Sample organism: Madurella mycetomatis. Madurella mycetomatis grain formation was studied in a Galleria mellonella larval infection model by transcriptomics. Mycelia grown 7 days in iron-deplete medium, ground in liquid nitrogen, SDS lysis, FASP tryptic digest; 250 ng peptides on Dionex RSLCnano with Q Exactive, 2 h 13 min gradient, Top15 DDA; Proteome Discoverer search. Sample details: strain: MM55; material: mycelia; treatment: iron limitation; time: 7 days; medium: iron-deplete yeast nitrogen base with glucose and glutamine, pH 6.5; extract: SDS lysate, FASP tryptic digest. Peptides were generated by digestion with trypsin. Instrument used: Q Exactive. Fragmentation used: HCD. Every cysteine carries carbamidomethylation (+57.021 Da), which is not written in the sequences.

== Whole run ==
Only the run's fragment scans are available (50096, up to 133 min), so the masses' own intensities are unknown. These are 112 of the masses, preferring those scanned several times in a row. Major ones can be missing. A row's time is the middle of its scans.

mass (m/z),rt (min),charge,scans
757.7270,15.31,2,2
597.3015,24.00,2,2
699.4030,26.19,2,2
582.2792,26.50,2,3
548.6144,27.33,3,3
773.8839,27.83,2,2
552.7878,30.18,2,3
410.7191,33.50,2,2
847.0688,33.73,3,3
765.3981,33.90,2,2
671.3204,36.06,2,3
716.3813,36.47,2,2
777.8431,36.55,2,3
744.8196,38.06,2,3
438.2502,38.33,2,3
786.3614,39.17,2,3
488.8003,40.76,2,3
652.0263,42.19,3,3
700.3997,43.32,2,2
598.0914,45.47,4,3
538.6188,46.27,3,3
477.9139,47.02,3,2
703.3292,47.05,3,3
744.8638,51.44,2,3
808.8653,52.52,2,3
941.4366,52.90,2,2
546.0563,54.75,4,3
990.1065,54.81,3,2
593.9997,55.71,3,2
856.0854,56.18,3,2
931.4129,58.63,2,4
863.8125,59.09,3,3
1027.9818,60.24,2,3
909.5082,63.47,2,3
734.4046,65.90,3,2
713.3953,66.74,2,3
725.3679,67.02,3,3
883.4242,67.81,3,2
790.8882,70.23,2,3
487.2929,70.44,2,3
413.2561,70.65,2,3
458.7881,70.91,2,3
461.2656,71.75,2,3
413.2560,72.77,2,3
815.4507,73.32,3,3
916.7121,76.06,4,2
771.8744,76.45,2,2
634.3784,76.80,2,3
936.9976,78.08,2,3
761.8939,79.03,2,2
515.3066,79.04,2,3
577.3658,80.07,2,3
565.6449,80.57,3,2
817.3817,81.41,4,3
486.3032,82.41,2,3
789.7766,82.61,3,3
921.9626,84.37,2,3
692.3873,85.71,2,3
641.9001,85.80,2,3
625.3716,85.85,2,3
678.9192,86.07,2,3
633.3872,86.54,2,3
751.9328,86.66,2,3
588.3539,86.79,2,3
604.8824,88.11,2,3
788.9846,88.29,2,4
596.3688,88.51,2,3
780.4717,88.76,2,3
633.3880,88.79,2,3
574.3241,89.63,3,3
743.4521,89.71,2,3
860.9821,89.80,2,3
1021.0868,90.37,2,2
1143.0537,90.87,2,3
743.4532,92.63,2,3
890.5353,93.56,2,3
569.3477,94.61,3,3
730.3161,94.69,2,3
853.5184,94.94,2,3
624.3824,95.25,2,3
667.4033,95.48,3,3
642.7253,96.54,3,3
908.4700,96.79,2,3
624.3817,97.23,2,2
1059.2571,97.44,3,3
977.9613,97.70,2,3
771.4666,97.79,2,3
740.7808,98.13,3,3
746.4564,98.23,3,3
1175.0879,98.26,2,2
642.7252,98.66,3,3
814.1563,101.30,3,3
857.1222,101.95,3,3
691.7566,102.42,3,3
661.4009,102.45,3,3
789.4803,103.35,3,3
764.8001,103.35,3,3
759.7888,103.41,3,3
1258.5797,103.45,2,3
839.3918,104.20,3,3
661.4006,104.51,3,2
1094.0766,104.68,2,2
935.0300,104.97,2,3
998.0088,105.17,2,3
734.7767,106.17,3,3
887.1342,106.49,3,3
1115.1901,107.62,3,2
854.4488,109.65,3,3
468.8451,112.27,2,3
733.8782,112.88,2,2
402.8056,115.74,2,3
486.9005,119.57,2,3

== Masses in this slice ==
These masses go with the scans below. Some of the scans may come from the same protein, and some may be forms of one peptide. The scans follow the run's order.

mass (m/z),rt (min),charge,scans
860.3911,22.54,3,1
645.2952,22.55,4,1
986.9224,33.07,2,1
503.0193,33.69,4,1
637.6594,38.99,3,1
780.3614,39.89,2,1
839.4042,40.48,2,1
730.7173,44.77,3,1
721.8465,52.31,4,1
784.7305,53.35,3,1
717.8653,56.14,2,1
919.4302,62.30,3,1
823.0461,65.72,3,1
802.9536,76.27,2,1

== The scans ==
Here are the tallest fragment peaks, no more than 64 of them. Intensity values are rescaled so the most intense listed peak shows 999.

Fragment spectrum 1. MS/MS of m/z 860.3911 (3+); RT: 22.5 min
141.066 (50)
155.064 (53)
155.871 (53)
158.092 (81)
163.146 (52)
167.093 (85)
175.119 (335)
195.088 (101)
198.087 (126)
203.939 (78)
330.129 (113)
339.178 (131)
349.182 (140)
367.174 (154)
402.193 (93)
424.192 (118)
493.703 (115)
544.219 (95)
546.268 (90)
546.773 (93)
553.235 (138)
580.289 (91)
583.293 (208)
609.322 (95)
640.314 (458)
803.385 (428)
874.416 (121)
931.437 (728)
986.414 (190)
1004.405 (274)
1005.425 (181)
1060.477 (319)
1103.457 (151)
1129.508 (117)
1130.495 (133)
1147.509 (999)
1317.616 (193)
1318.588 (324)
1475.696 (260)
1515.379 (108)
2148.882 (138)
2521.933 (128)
Peptide call: TAGHGEYGSSGVGTGISEGAYGPHSSR via the M+1 peak
Posterior probability: 99%
Source protein: Period circadian protein (MMYC01_209196, A0A175VSX3)
What each peak is:
158.092: y1-NH3
167.093: int GH-CO
175.119: y1
195.088: int GH
339.178: a4
349.182: y3
367.174: b4
402.193: y7 2+
424.192: b5
493.703: b11-H2O 2+
553.235: b6
583.293: y5
640.314: y6
803.385: y7
874.416: y8
931.437: y9
1004.405: b11
1060.477: y10
1129.508: y11-H2O
1147.509: y11
1317.616: y13
1475.696: y15

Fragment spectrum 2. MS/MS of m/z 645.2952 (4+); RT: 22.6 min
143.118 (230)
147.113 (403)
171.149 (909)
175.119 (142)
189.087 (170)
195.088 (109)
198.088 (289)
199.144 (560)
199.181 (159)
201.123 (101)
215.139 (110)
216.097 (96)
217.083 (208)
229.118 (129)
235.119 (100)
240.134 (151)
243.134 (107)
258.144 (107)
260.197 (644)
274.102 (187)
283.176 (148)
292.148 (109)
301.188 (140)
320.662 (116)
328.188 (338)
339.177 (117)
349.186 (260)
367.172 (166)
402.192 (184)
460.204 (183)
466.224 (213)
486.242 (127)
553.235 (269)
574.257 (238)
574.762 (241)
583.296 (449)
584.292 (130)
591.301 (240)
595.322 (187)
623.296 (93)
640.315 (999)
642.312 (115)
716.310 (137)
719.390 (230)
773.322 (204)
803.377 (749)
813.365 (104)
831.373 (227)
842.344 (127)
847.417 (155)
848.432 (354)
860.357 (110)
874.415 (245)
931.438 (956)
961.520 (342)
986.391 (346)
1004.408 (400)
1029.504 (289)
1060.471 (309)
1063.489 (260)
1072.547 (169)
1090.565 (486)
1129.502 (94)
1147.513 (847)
Peptide call: TAGHGEYGSSGVGTGISEGAYGPHSSR
Posterior probability: 99%
Source protein: Period circadian protein (MMYC01_209196, A0A175VSX3)
What each peak is:
175.119: y1
189.087: int SE-CO
195.088: int GH
198.088: int GTG-H2O
201.123: int IS
216.097: int GTG
217.083: int SE
235.119: int PH
240.134: int VGT-H2O
258.144: int VGT
274.102: int SEG
292.148: y5 2+
320.662: y6 2+
339.177: a4
349.186: y3
367.172: b4
402.192: y7 2+
466.224: y9 2+
486.242: y4
553.235: b6
574.257: y11 2+
574.762: y11 2+ isotope
583.296: y5
623.296: y6-NH3
640.315: y6
716.310: b7
773.322: b8
803.377: y7
842.344: b9-H2O
860.357: b9
874.415: y8
931.438: y9
986.391: b11-H2O
1004.408: b11
1060.471: y10
1129.502: y11-H2O
1147.513: y11

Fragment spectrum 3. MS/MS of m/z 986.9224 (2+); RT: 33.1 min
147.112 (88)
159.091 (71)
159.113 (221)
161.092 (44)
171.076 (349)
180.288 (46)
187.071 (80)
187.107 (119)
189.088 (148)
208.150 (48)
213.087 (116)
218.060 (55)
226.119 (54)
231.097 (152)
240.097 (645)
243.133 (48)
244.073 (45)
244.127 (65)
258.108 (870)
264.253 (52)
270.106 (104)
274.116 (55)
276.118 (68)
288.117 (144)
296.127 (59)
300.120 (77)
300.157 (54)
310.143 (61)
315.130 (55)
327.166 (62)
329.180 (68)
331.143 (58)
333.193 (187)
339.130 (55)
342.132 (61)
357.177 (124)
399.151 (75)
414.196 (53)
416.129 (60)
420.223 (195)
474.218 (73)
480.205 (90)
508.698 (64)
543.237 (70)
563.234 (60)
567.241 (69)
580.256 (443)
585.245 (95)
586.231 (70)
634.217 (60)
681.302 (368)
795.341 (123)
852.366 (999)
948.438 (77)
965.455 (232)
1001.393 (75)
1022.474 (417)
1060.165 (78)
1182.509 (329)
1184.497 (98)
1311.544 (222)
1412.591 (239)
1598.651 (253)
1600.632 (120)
Peptide call: STSVGETECGIGNTCSWK
Posterior probability: 99%
Source protein: Protein transport protein SEC23 (MMYC01_205844, A0A175W4P8)
What each peak is:
147.112: y1
159.091: imm W
159.113: int SV-CO
161.092: a2
171.076: b2-H2O
187.071: int GE
187.107: int SV
189.088: b2
213.087: int ET-H2O
218.060: int CG
226.119: int SVG-H2O
231.097: int ET
244.127: int SVG
258.108: b3-H2O
270.106: int GET-H2O
274.116: int SW
276.118: b3
288.117: int GET
331.143: int CGI
333.193: y2
357.177: b4-H2O
414.196: b5-H2O
420.223: y3
543.237: b6-H2O
563.234: y4-NH3
580.256: y4
681.302: y5
795.341: y6
852.366: y7
948.438: y8-NH3
965.455: y8
1022.474: y9
1182.509: y10
1311.544: y11
1412.591: y12
1598.651: y14

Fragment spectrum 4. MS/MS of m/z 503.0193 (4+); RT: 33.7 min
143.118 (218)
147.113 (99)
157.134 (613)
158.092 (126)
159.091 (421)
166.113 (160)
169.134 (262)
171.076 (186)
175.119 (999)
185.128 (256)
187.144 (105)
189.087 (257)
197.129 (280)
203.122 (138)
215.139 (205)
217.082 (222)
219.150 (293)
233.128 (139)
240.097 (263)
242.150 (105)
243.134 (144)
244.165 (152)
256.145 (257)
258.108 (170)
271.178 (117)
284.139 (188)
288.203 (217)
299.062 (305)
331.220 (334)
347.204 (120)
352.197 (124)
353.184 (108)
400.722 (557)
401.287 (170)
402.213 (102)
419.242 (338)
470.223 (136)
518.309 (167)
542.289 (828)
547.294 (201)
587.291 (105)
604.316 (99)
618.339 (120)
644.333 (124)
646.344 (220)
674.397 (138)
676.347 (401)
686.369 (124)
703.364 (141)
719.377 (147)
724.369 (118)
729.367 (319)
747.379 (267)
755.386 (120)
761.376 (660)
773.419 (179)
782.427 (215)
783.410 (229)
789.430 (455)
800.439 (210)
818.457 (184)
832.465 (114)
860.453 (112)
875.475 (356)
Peptide call: ALEQLQKDPWPVASDRR
Posterior probability: 99%
Source protein: Protein transport protein SEC23 (MMYC01_205844, A0A175W4P8)
What each peak is:
157.134: a2
158.092: y1-NH3
159.091: imm W
166.113: y2 2+
175.119: y1
185.128: b2
331.220: y2
352.197: y6 2+
400.722: y7 2+
470.223: int PVASD
542.289: y9 2+
587.291: y5-NH3
604.316: y5
783.410: y7-NH3
800.439: y7

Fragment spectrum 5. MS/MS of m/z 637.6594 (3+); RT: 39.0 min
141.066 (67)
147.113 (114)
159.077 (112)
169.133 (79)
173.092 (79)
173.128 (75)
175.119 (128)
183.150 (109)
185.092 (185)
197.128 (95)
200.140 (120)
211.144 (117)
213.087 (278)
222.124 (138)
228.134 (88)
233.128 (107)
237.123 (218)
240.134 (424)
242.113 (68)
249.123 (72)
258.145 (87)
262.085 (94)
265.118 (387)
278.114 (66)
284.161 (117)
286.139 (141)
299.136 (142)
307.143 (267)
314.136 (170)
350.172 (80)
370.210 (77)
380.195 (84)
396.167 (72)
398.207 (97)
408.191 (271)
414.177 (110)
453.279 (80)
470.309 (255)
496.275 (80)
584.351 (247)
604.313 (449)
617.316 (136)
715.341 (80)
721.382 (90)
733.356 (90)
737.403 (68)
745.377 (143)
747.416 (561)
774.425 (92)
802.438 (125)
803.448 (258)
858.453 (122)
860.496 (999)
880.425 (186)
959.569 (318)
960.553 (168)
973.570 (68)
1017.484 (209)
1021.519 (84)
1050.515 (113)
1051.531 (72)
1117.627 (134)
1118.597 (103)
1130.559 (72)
Peptide call: EKPDTPLLHFEPVTCK
Posterior probability: 99%
Source protein: Protein transport protein SEC23 (MMYC01_205844, A0A175W4P8)
What each peak is:
147.113: y1
240.134: b2-H2O
258.145: b2
286.139: b5 2+
307.143: y2
314.136: int PDT
396.167: int HFE-H2O
408.191: y3
414.177: int HFE
604.313: y5
715.341: y6-H2O
721.382: y12 2+
733.356: y6
737.403: int PLLHFE
880.425: y7
1017.484: y8
1130.559: y9
Likely interfering peptide: GTGTVLYNPVVR, charge 2, m/z 638.36; its peaks: b2 159.077, y1 175.119, y4 470.309, y5 584.351, y6 747.416, y7 860.496, y8 959.569

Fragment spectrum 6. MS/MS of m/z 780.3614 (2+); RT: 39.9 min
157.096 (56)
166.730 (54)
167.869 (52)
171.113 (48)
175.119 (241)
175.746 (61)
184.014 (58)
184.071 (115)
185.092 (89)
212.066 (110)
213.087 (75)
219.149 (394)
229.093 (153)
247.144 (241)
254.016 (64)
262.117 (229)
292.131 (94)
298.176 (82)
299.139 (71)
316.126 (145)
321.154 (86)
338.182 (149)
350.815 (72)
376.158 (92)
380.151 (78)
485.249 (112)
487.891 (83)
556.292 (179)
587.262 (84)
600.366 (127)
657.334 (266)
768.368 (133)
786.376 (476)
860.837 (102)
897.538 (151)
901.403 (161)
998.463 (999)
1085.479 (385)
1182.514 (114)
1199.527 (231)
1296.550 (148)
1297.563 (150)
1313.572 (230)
Peptide call: VFNNSPDETAFYR
Posterior probability: 99%
Source protein: Protein transport protein SEC23 (MMYC01_205844, A0A175W4P8)
What each peak is:
157.096: int SP-CO
175.119: y1
185.092: int SP
213.087: int PD
219.149: a2
229.093: int NN
247.144: b2
262.117: int FN
316.126: int NNS
321.154: y2-NH3
338.182: y2
376.158: int FNN
485.249: y3
556.292: y4
657.334: y5
768.368: y6-H2O
786.376: y6
901.403: y7
998.463: y8
1085.479: y9
1182.514: y10-NH3
1199.527: y10
1296.550: y11-NH3
1297.563: y11-NH3 isotope
1313.572: y11

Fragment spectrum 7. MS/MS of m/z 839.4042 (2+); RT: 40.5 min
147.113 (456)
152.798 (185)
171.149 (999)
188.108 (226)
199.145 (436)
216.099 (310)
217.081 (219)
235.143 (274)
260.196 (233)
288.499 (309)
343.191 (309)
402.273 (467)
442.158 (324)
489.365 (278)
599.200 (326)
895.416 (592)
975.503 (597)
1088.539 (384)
Peptide call: VVDTCQEEDSLAALK
Posterior probability: 90%
Source protein: Protein transport protein SEC23 (MMYC01_205844, A0A175W4P8)
What each peak is:
147.113: y1
171.149: a2
199.145: b2
217.081: int DT
260.196: y2
402.273: y4
975.503: y9

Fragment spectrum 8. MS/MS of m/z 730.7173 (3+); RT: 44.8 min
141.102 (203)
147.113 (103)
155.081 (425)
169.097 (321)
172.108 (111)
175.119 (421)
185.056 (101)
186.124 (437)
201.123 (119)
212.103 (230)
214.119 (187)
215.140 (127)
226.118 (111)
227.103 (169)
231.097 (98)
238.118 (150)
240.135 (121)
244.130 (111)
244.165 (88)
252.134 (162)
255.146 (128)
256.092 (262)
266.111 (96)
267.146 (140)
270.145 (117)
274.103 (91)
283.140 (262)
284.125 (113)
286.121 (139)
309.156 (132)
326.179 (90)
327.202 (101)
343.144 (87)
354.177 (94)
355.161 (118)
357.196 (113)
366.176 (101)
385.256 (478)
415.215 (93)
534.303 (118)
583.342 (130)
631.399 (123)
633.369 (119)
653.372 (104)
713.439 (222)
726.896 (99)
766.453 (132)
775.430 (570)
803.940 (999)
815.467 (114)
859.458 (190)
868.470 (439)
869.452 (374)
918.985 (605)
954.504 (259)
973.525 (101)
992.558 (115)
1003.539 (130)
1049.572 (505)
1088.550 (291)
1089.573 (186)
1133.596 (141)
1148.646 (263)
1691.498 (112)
Peptide call: AGGPATEGPGMVVGPELREPIR
Posterior probability: 90%
Source protein: Protein transport protein SEC23 (MMYC01_205844, A0A175W4P8)
What each peak is:
141.102: int PA-CO
155.081: int GP
169.097: int PA
175.119: y1
212.103: int GGP
226.118: int GPA
227.103: int PE
231.097: int TE
252.134: int PAT-H2O
255.146: a4
266.111: int EGP-H2O
270.145: int PAT
283.140: b4
284.125: int EGP
286.121: int PGM
343.144: int GPGM
354.177: b5
385.256: y3
583.342: y10 2+
653.372: y5-NH3
726.896: y13 2+
766.453: y6-NH3
775.430: y14 2+
803.940: y15 2+
859.458: y16-H2O 2+
918.985: y17 2+
954.504: y18 2+
992.558: y8-NH3
1049.572: y9-NH3
1148.646: y10-NH3

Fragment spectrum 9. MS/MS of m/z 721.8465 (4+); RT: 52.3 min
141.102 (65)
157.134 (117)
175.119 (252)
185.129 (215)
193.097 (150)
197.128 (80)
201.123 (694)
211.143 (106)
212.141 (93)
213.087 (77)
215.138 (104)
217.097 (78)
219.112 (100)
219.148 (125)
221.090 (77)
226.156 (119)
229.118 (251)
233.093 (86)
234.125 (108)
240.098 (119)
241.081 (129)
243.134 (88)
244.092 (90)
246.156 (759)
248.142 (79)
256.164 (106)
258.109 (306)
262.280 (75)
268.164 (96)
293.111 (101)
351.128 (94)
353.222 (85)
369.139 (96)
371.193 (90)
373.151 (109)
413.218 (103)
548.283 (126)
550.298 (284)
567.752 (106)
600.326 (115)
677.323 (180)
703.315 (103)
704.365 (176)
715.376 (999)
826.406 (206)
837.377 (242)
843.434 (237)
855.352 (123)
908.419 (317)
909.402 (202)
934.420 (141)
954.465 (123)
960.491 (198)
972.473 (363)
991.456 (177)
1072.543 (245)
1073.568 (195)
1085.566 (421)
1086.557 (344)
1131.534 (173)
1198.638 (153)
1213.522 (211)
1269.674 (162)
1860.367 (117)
Peptide call: KAGYQEQEGYENFAALLEQPKEDAR
Posterior probability: 99%
Source protein: Protein transport protein SEC23 (MMYC01_205844, A0A175W4P8)
What each peak is:
175.119: y1
246.156: y2
256.164: int AAL
371.193: int LEQ
413.218: y7-H2O 2+
548.283: b5
677.323: b6
715.376: y6
826.406: y7-NH3
843.434: y7
934.420: b8
954.465: y8-H2O
972.473: y8
991.456: b9
1085.566: y9
1198.638: y10
1269.674: y11

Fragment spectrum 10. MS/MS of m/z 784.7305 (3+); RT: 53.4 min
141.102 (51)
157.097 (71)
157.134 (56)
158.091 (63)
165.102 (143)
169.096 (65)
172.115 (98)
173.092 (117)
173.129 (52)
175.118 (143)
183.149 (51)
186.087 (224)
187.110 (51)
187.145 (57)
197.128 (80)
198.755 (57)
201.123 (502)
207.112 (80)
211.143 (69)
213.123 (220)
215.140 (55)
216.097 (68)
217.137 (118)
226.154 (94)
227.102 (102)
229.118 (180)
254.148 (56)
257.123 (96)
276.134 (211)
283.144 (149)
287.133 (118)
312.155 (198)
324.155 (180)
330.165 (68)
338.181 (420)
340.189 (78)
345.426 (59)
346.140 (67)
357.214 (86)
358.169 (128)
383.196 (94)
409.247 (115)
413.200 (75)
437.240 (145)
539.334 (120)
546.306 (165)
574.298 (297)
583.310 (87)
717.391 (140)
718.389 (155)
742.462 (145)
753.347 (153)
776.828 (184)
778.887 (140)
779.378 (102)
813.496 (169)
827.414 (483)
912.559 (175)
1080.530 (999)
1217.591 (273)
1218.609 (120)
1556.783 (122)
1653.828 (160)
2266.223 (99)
Peptide call: DITANAIPPELHPSNTTIEYR
Posterior probability: 90%
Source protein: Protein transport protein SEC23 (MMYC01_205844, A0A175W4P8)
What each peak is:
158.091: y1-NH3
173.092: int TA
175.118: y1
183.149: int IP-CO
186.087: int AN
187.145: int IT-CO
197.128: int IT-H2O
201.123: a2
211.143: int IP
215.140: int IT
216.097: int NT
227.102: int PE
229.118: b2
257.123: int ANA
287.133: int TAN
312.155: b3-H2O
324.155: int PPE
330.165: b3
338.181: y2
340.189: int PEL
358.169: int TANA
383.196: b4-H2O
437.240: int IPPE
574.298: int PPELH
778.887: y13 2+
827.414: y14 2+
1080.530: y9
1217.591: y10
1653.828: y14

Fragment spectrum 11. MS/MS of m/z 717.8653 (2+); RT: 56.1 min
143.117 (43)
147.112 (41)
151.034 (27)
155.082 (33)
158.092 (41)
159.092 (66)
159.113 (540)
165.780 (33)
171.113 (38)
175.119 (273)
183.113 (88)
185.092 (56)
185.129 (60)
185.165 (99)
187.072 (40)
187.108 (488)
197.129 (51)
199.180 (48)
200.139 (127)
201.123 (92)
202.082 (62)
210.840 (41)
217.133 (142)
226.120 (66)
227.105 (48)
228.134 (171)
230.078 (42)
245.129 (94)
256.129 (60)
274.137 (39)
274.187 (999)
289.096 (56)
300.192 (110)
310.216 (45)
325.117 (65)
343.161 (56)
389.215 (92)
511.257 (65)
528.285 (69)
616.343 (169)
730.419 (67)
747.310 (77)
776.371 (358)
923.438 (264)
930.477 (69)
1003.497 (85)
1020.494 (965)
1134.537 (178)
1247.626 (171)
Peptide call: SVLNPFCQVDVR via the M+1 peak
Posterior probability: 99%
Source protein: Protein transport protein SEC23 (MMYC01_205844, A0A175W4P8)
What each peak is:
158.092: y1-NH3
159.113: a2
175.119: y1
187.108: b2
200.139: int LN-CO
217.133: int PF-CO
228.134: int LN
245.129: int PF
274.187: y2
289.096: int CQ
300.192: b3
343.161: int QVD
389.215: y3
616.343: y5
747.310: int PFCQVD
776.371: y6
923.438: y7
1020.494: y8
1134.537: y9
1247.626: y10

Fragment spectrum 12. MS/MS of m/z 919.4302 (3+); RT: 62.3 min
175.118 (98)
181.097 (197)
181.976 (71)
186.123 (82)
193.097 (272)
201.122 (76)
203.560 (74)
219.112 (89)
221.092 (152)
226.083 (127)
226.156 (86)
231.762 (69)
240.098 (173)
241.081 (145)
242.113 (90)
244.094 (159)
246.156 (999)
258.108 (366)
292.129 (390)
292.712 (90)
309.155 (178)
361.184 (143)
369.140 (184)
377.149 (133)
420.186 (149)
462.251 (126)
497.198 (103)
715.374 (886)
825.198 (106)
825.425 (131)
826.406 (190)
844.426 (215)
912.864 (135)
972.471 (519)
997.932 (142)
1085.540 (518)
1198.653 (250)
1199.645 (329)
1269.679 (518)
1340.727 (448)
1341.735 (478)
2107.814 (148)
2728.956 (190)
Compared with scan 9, the neutral mass is about 128.09 Da lighter. Shared peaks include that scan's y1, y2, y6, y8, y10 and y11. Moved by the same mass: that scan's b5 to 420.186 (b4 here).
Peptide call: AGYQEQEGYENFAALLEQPKEDAR
Posterior probability: 90%
Source protein: Protein transport protein SEC23 (MMYC01_205844, A0A175W4P8)
What each peak is:
175.118: y1
181.097: y3 2+
193.097: int GY-CO
219.112: int FA
221.092: int GY
226.083: int EN-H2O
226.156: int PK
240.098: int QE-H2O
244.094: int EN
246.156: y2
258.108: int QE
292.129: b3
361.184: y3
420.186: b4
715.374: y6
825.425: y7-H2O
826.406: y7-NH3
972.471: y8
1085.540: y9
1198.653: y10
1269.679: y11
1340.727: y12
1341.735: y12 isotope

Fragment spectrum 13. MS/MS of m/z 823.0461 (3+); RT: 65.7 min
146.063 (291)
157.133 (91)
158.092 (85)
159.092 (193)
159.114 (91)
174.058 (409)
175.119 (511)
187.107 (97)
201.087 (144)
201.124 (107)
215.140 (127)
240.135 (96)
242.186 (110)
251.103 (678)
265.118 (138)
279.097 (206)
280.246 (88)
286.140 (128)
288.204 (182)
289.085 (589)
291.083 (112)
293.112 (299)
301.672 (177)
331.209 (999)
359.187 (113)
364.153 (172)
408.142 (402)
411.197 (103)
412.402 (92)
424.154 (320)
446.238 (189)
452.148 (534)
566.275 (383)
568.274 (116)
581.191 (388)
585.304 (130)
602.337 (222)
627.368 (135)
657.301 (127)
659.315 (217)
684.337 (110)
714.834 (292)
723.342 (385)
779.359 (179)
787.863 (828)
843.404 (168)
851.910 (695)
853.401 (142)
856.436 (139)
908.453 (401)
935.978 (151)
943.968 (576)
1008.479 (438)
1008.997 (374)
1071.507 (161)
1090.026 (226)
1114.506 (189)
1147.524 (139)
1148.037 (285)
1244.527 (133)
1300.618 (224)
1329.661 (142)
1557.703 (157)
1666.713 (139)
Peptide call: (+42.01)-MDYEALKEQWGEVEDRDGVR
Posterior probability: 99%
Source protein: Protein transport protein SEC23 (MMYC01_205844, A0A175W4P8)
What each peak is:
146.063: a1
158.092: y1-NH3
159.092: imm W
174.058: b1
175.119: y1
201.087: int EA
242.186: int LK
251.103: int DY-CO
265.118: int YE-CO
279.097: int DY
286.140: int GEV
289.085: b2
293.112: int YE
301.672: y5 2+
331.209: y3
359.187: y6 2+
364.153: int YEA
408.142: int DYE
424.154: a3
446.238: y4
452.148: b3
566.275: y10 2+
581.191: b4
602.337: y5
659.315: y11 2+
714.834: y12-NH3 2+
723.342: y12 2+
787.863: y13 2+
843.404: y14-NH3 2+
851.910: y14 2+
908.453: y15 2+
943.968: y16 2+
1090.026: y18 2+
1114.506: y10-NH3
1557.703: y13-NH3

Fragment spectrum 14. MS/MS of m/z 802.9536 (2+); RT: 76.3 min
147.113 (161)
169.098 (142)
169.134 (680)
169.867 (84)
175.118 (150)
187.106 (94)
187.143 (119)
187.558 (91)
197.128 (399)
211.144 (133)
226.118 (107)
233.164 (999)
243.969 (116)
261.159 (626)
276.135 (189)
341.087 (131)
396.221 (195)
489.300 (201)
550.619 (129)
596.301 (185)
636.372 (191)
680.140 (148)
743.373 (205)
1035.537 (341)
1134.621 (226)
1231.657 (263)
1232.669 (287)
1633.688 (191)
Peptide call: FLLPVAQAEFQLTK
Posterior probability: 95%
Source protein: Protein transport protein SEC23 (MMYC01_205844, A0A175W4P8)
What each peak is:
147.113: y1
169.134: int PV-CO
197.128: int PV
211.144: int LP
233.164: a2
261.159: b2
276.135: int FQ
396.221: int PVAQ
489.300: y4
596.301: int PVAQAE
636.372: y5
1035.537: y9
1134.621: y10
1231.657: y11
1232.669: y11 isotope

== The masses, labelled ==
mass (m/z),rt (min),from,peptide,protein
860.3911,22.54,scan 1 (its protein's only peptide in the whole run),TAGHGEYGSSGVGTGISEGAYGPHSSR via the M+1 peak,Period circadian protein (A0A175VSX3) (rests on one peptide)
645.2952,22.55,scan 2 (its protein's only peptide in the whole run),TAGHGEYGSSGVGTGISEGAYGPHSSR,Period circadian protein (A0A175VSX3) (rests on one peptide)
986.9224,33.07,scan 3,STSVGETECGIGNTCSWK,Protein transport protein SEC23 (A0A175W4P8)
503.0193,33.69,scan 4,ALEQLQKDPWPVASDRR,Protein transport protein SEC23 (A0A175W4P8)
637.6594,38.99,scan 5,EKPDTPLLHFEPVTCK,Protein transport protein SEC23 (A0A175W4P8)
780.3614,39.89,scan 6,VFNNSPDETAFYR,Protein transport protein SEC23 (A0A175W4P8)
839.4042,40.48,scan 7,VVDTCQEEDSLAALK,Protein transport protein SEC23 (A0A175W4P8)
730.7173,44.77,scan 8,AGGPATEGPGMVVGPELREPIR,Protein transport protein SEC23 (A0A175W4P8)
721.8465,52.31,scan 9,KAGYQEQEGYENFAALLEQPKEDAR,Protein transport protein SEC23 (A0A175W4P8)
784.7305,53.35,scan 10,DITANAIPPELHPSNTTIEYR,Protein transport protein SEC23 (A0A175W4P8)
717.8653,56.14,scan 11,SVLNPFCQVDVR via the M+1 peak,Protein transport protein SEC23 (A0A175W4P8)
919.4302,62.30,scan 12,AGYQEQEGYENFAALLEQPKEDAR,Protein transport protein SEC23 (A0A175W4P8)
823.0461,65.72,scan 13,(+42.01)-MDYEALKEQWGEVEDRDGVR,Protein transport protein SEC23 (A0A175W4P8)
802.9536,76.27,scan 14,FLLPVAQAEFQLTK,Protein transport protein SEC23 (A0A175W4P8)

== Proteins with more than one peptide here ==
- Scans 3, 4, 5, 6, 7, 8, 9, 10, 11, 12, 13 and 14: 12 peptides of Protein transport protein SEC23 (MMYC01_205844, A0A175W4P8). These scans cover residues 1-20, 49-64, 69-80, 101-121, 135-149, 233-263, 294-315, 434-451, 597-609 and 675-699 of its 775 residues.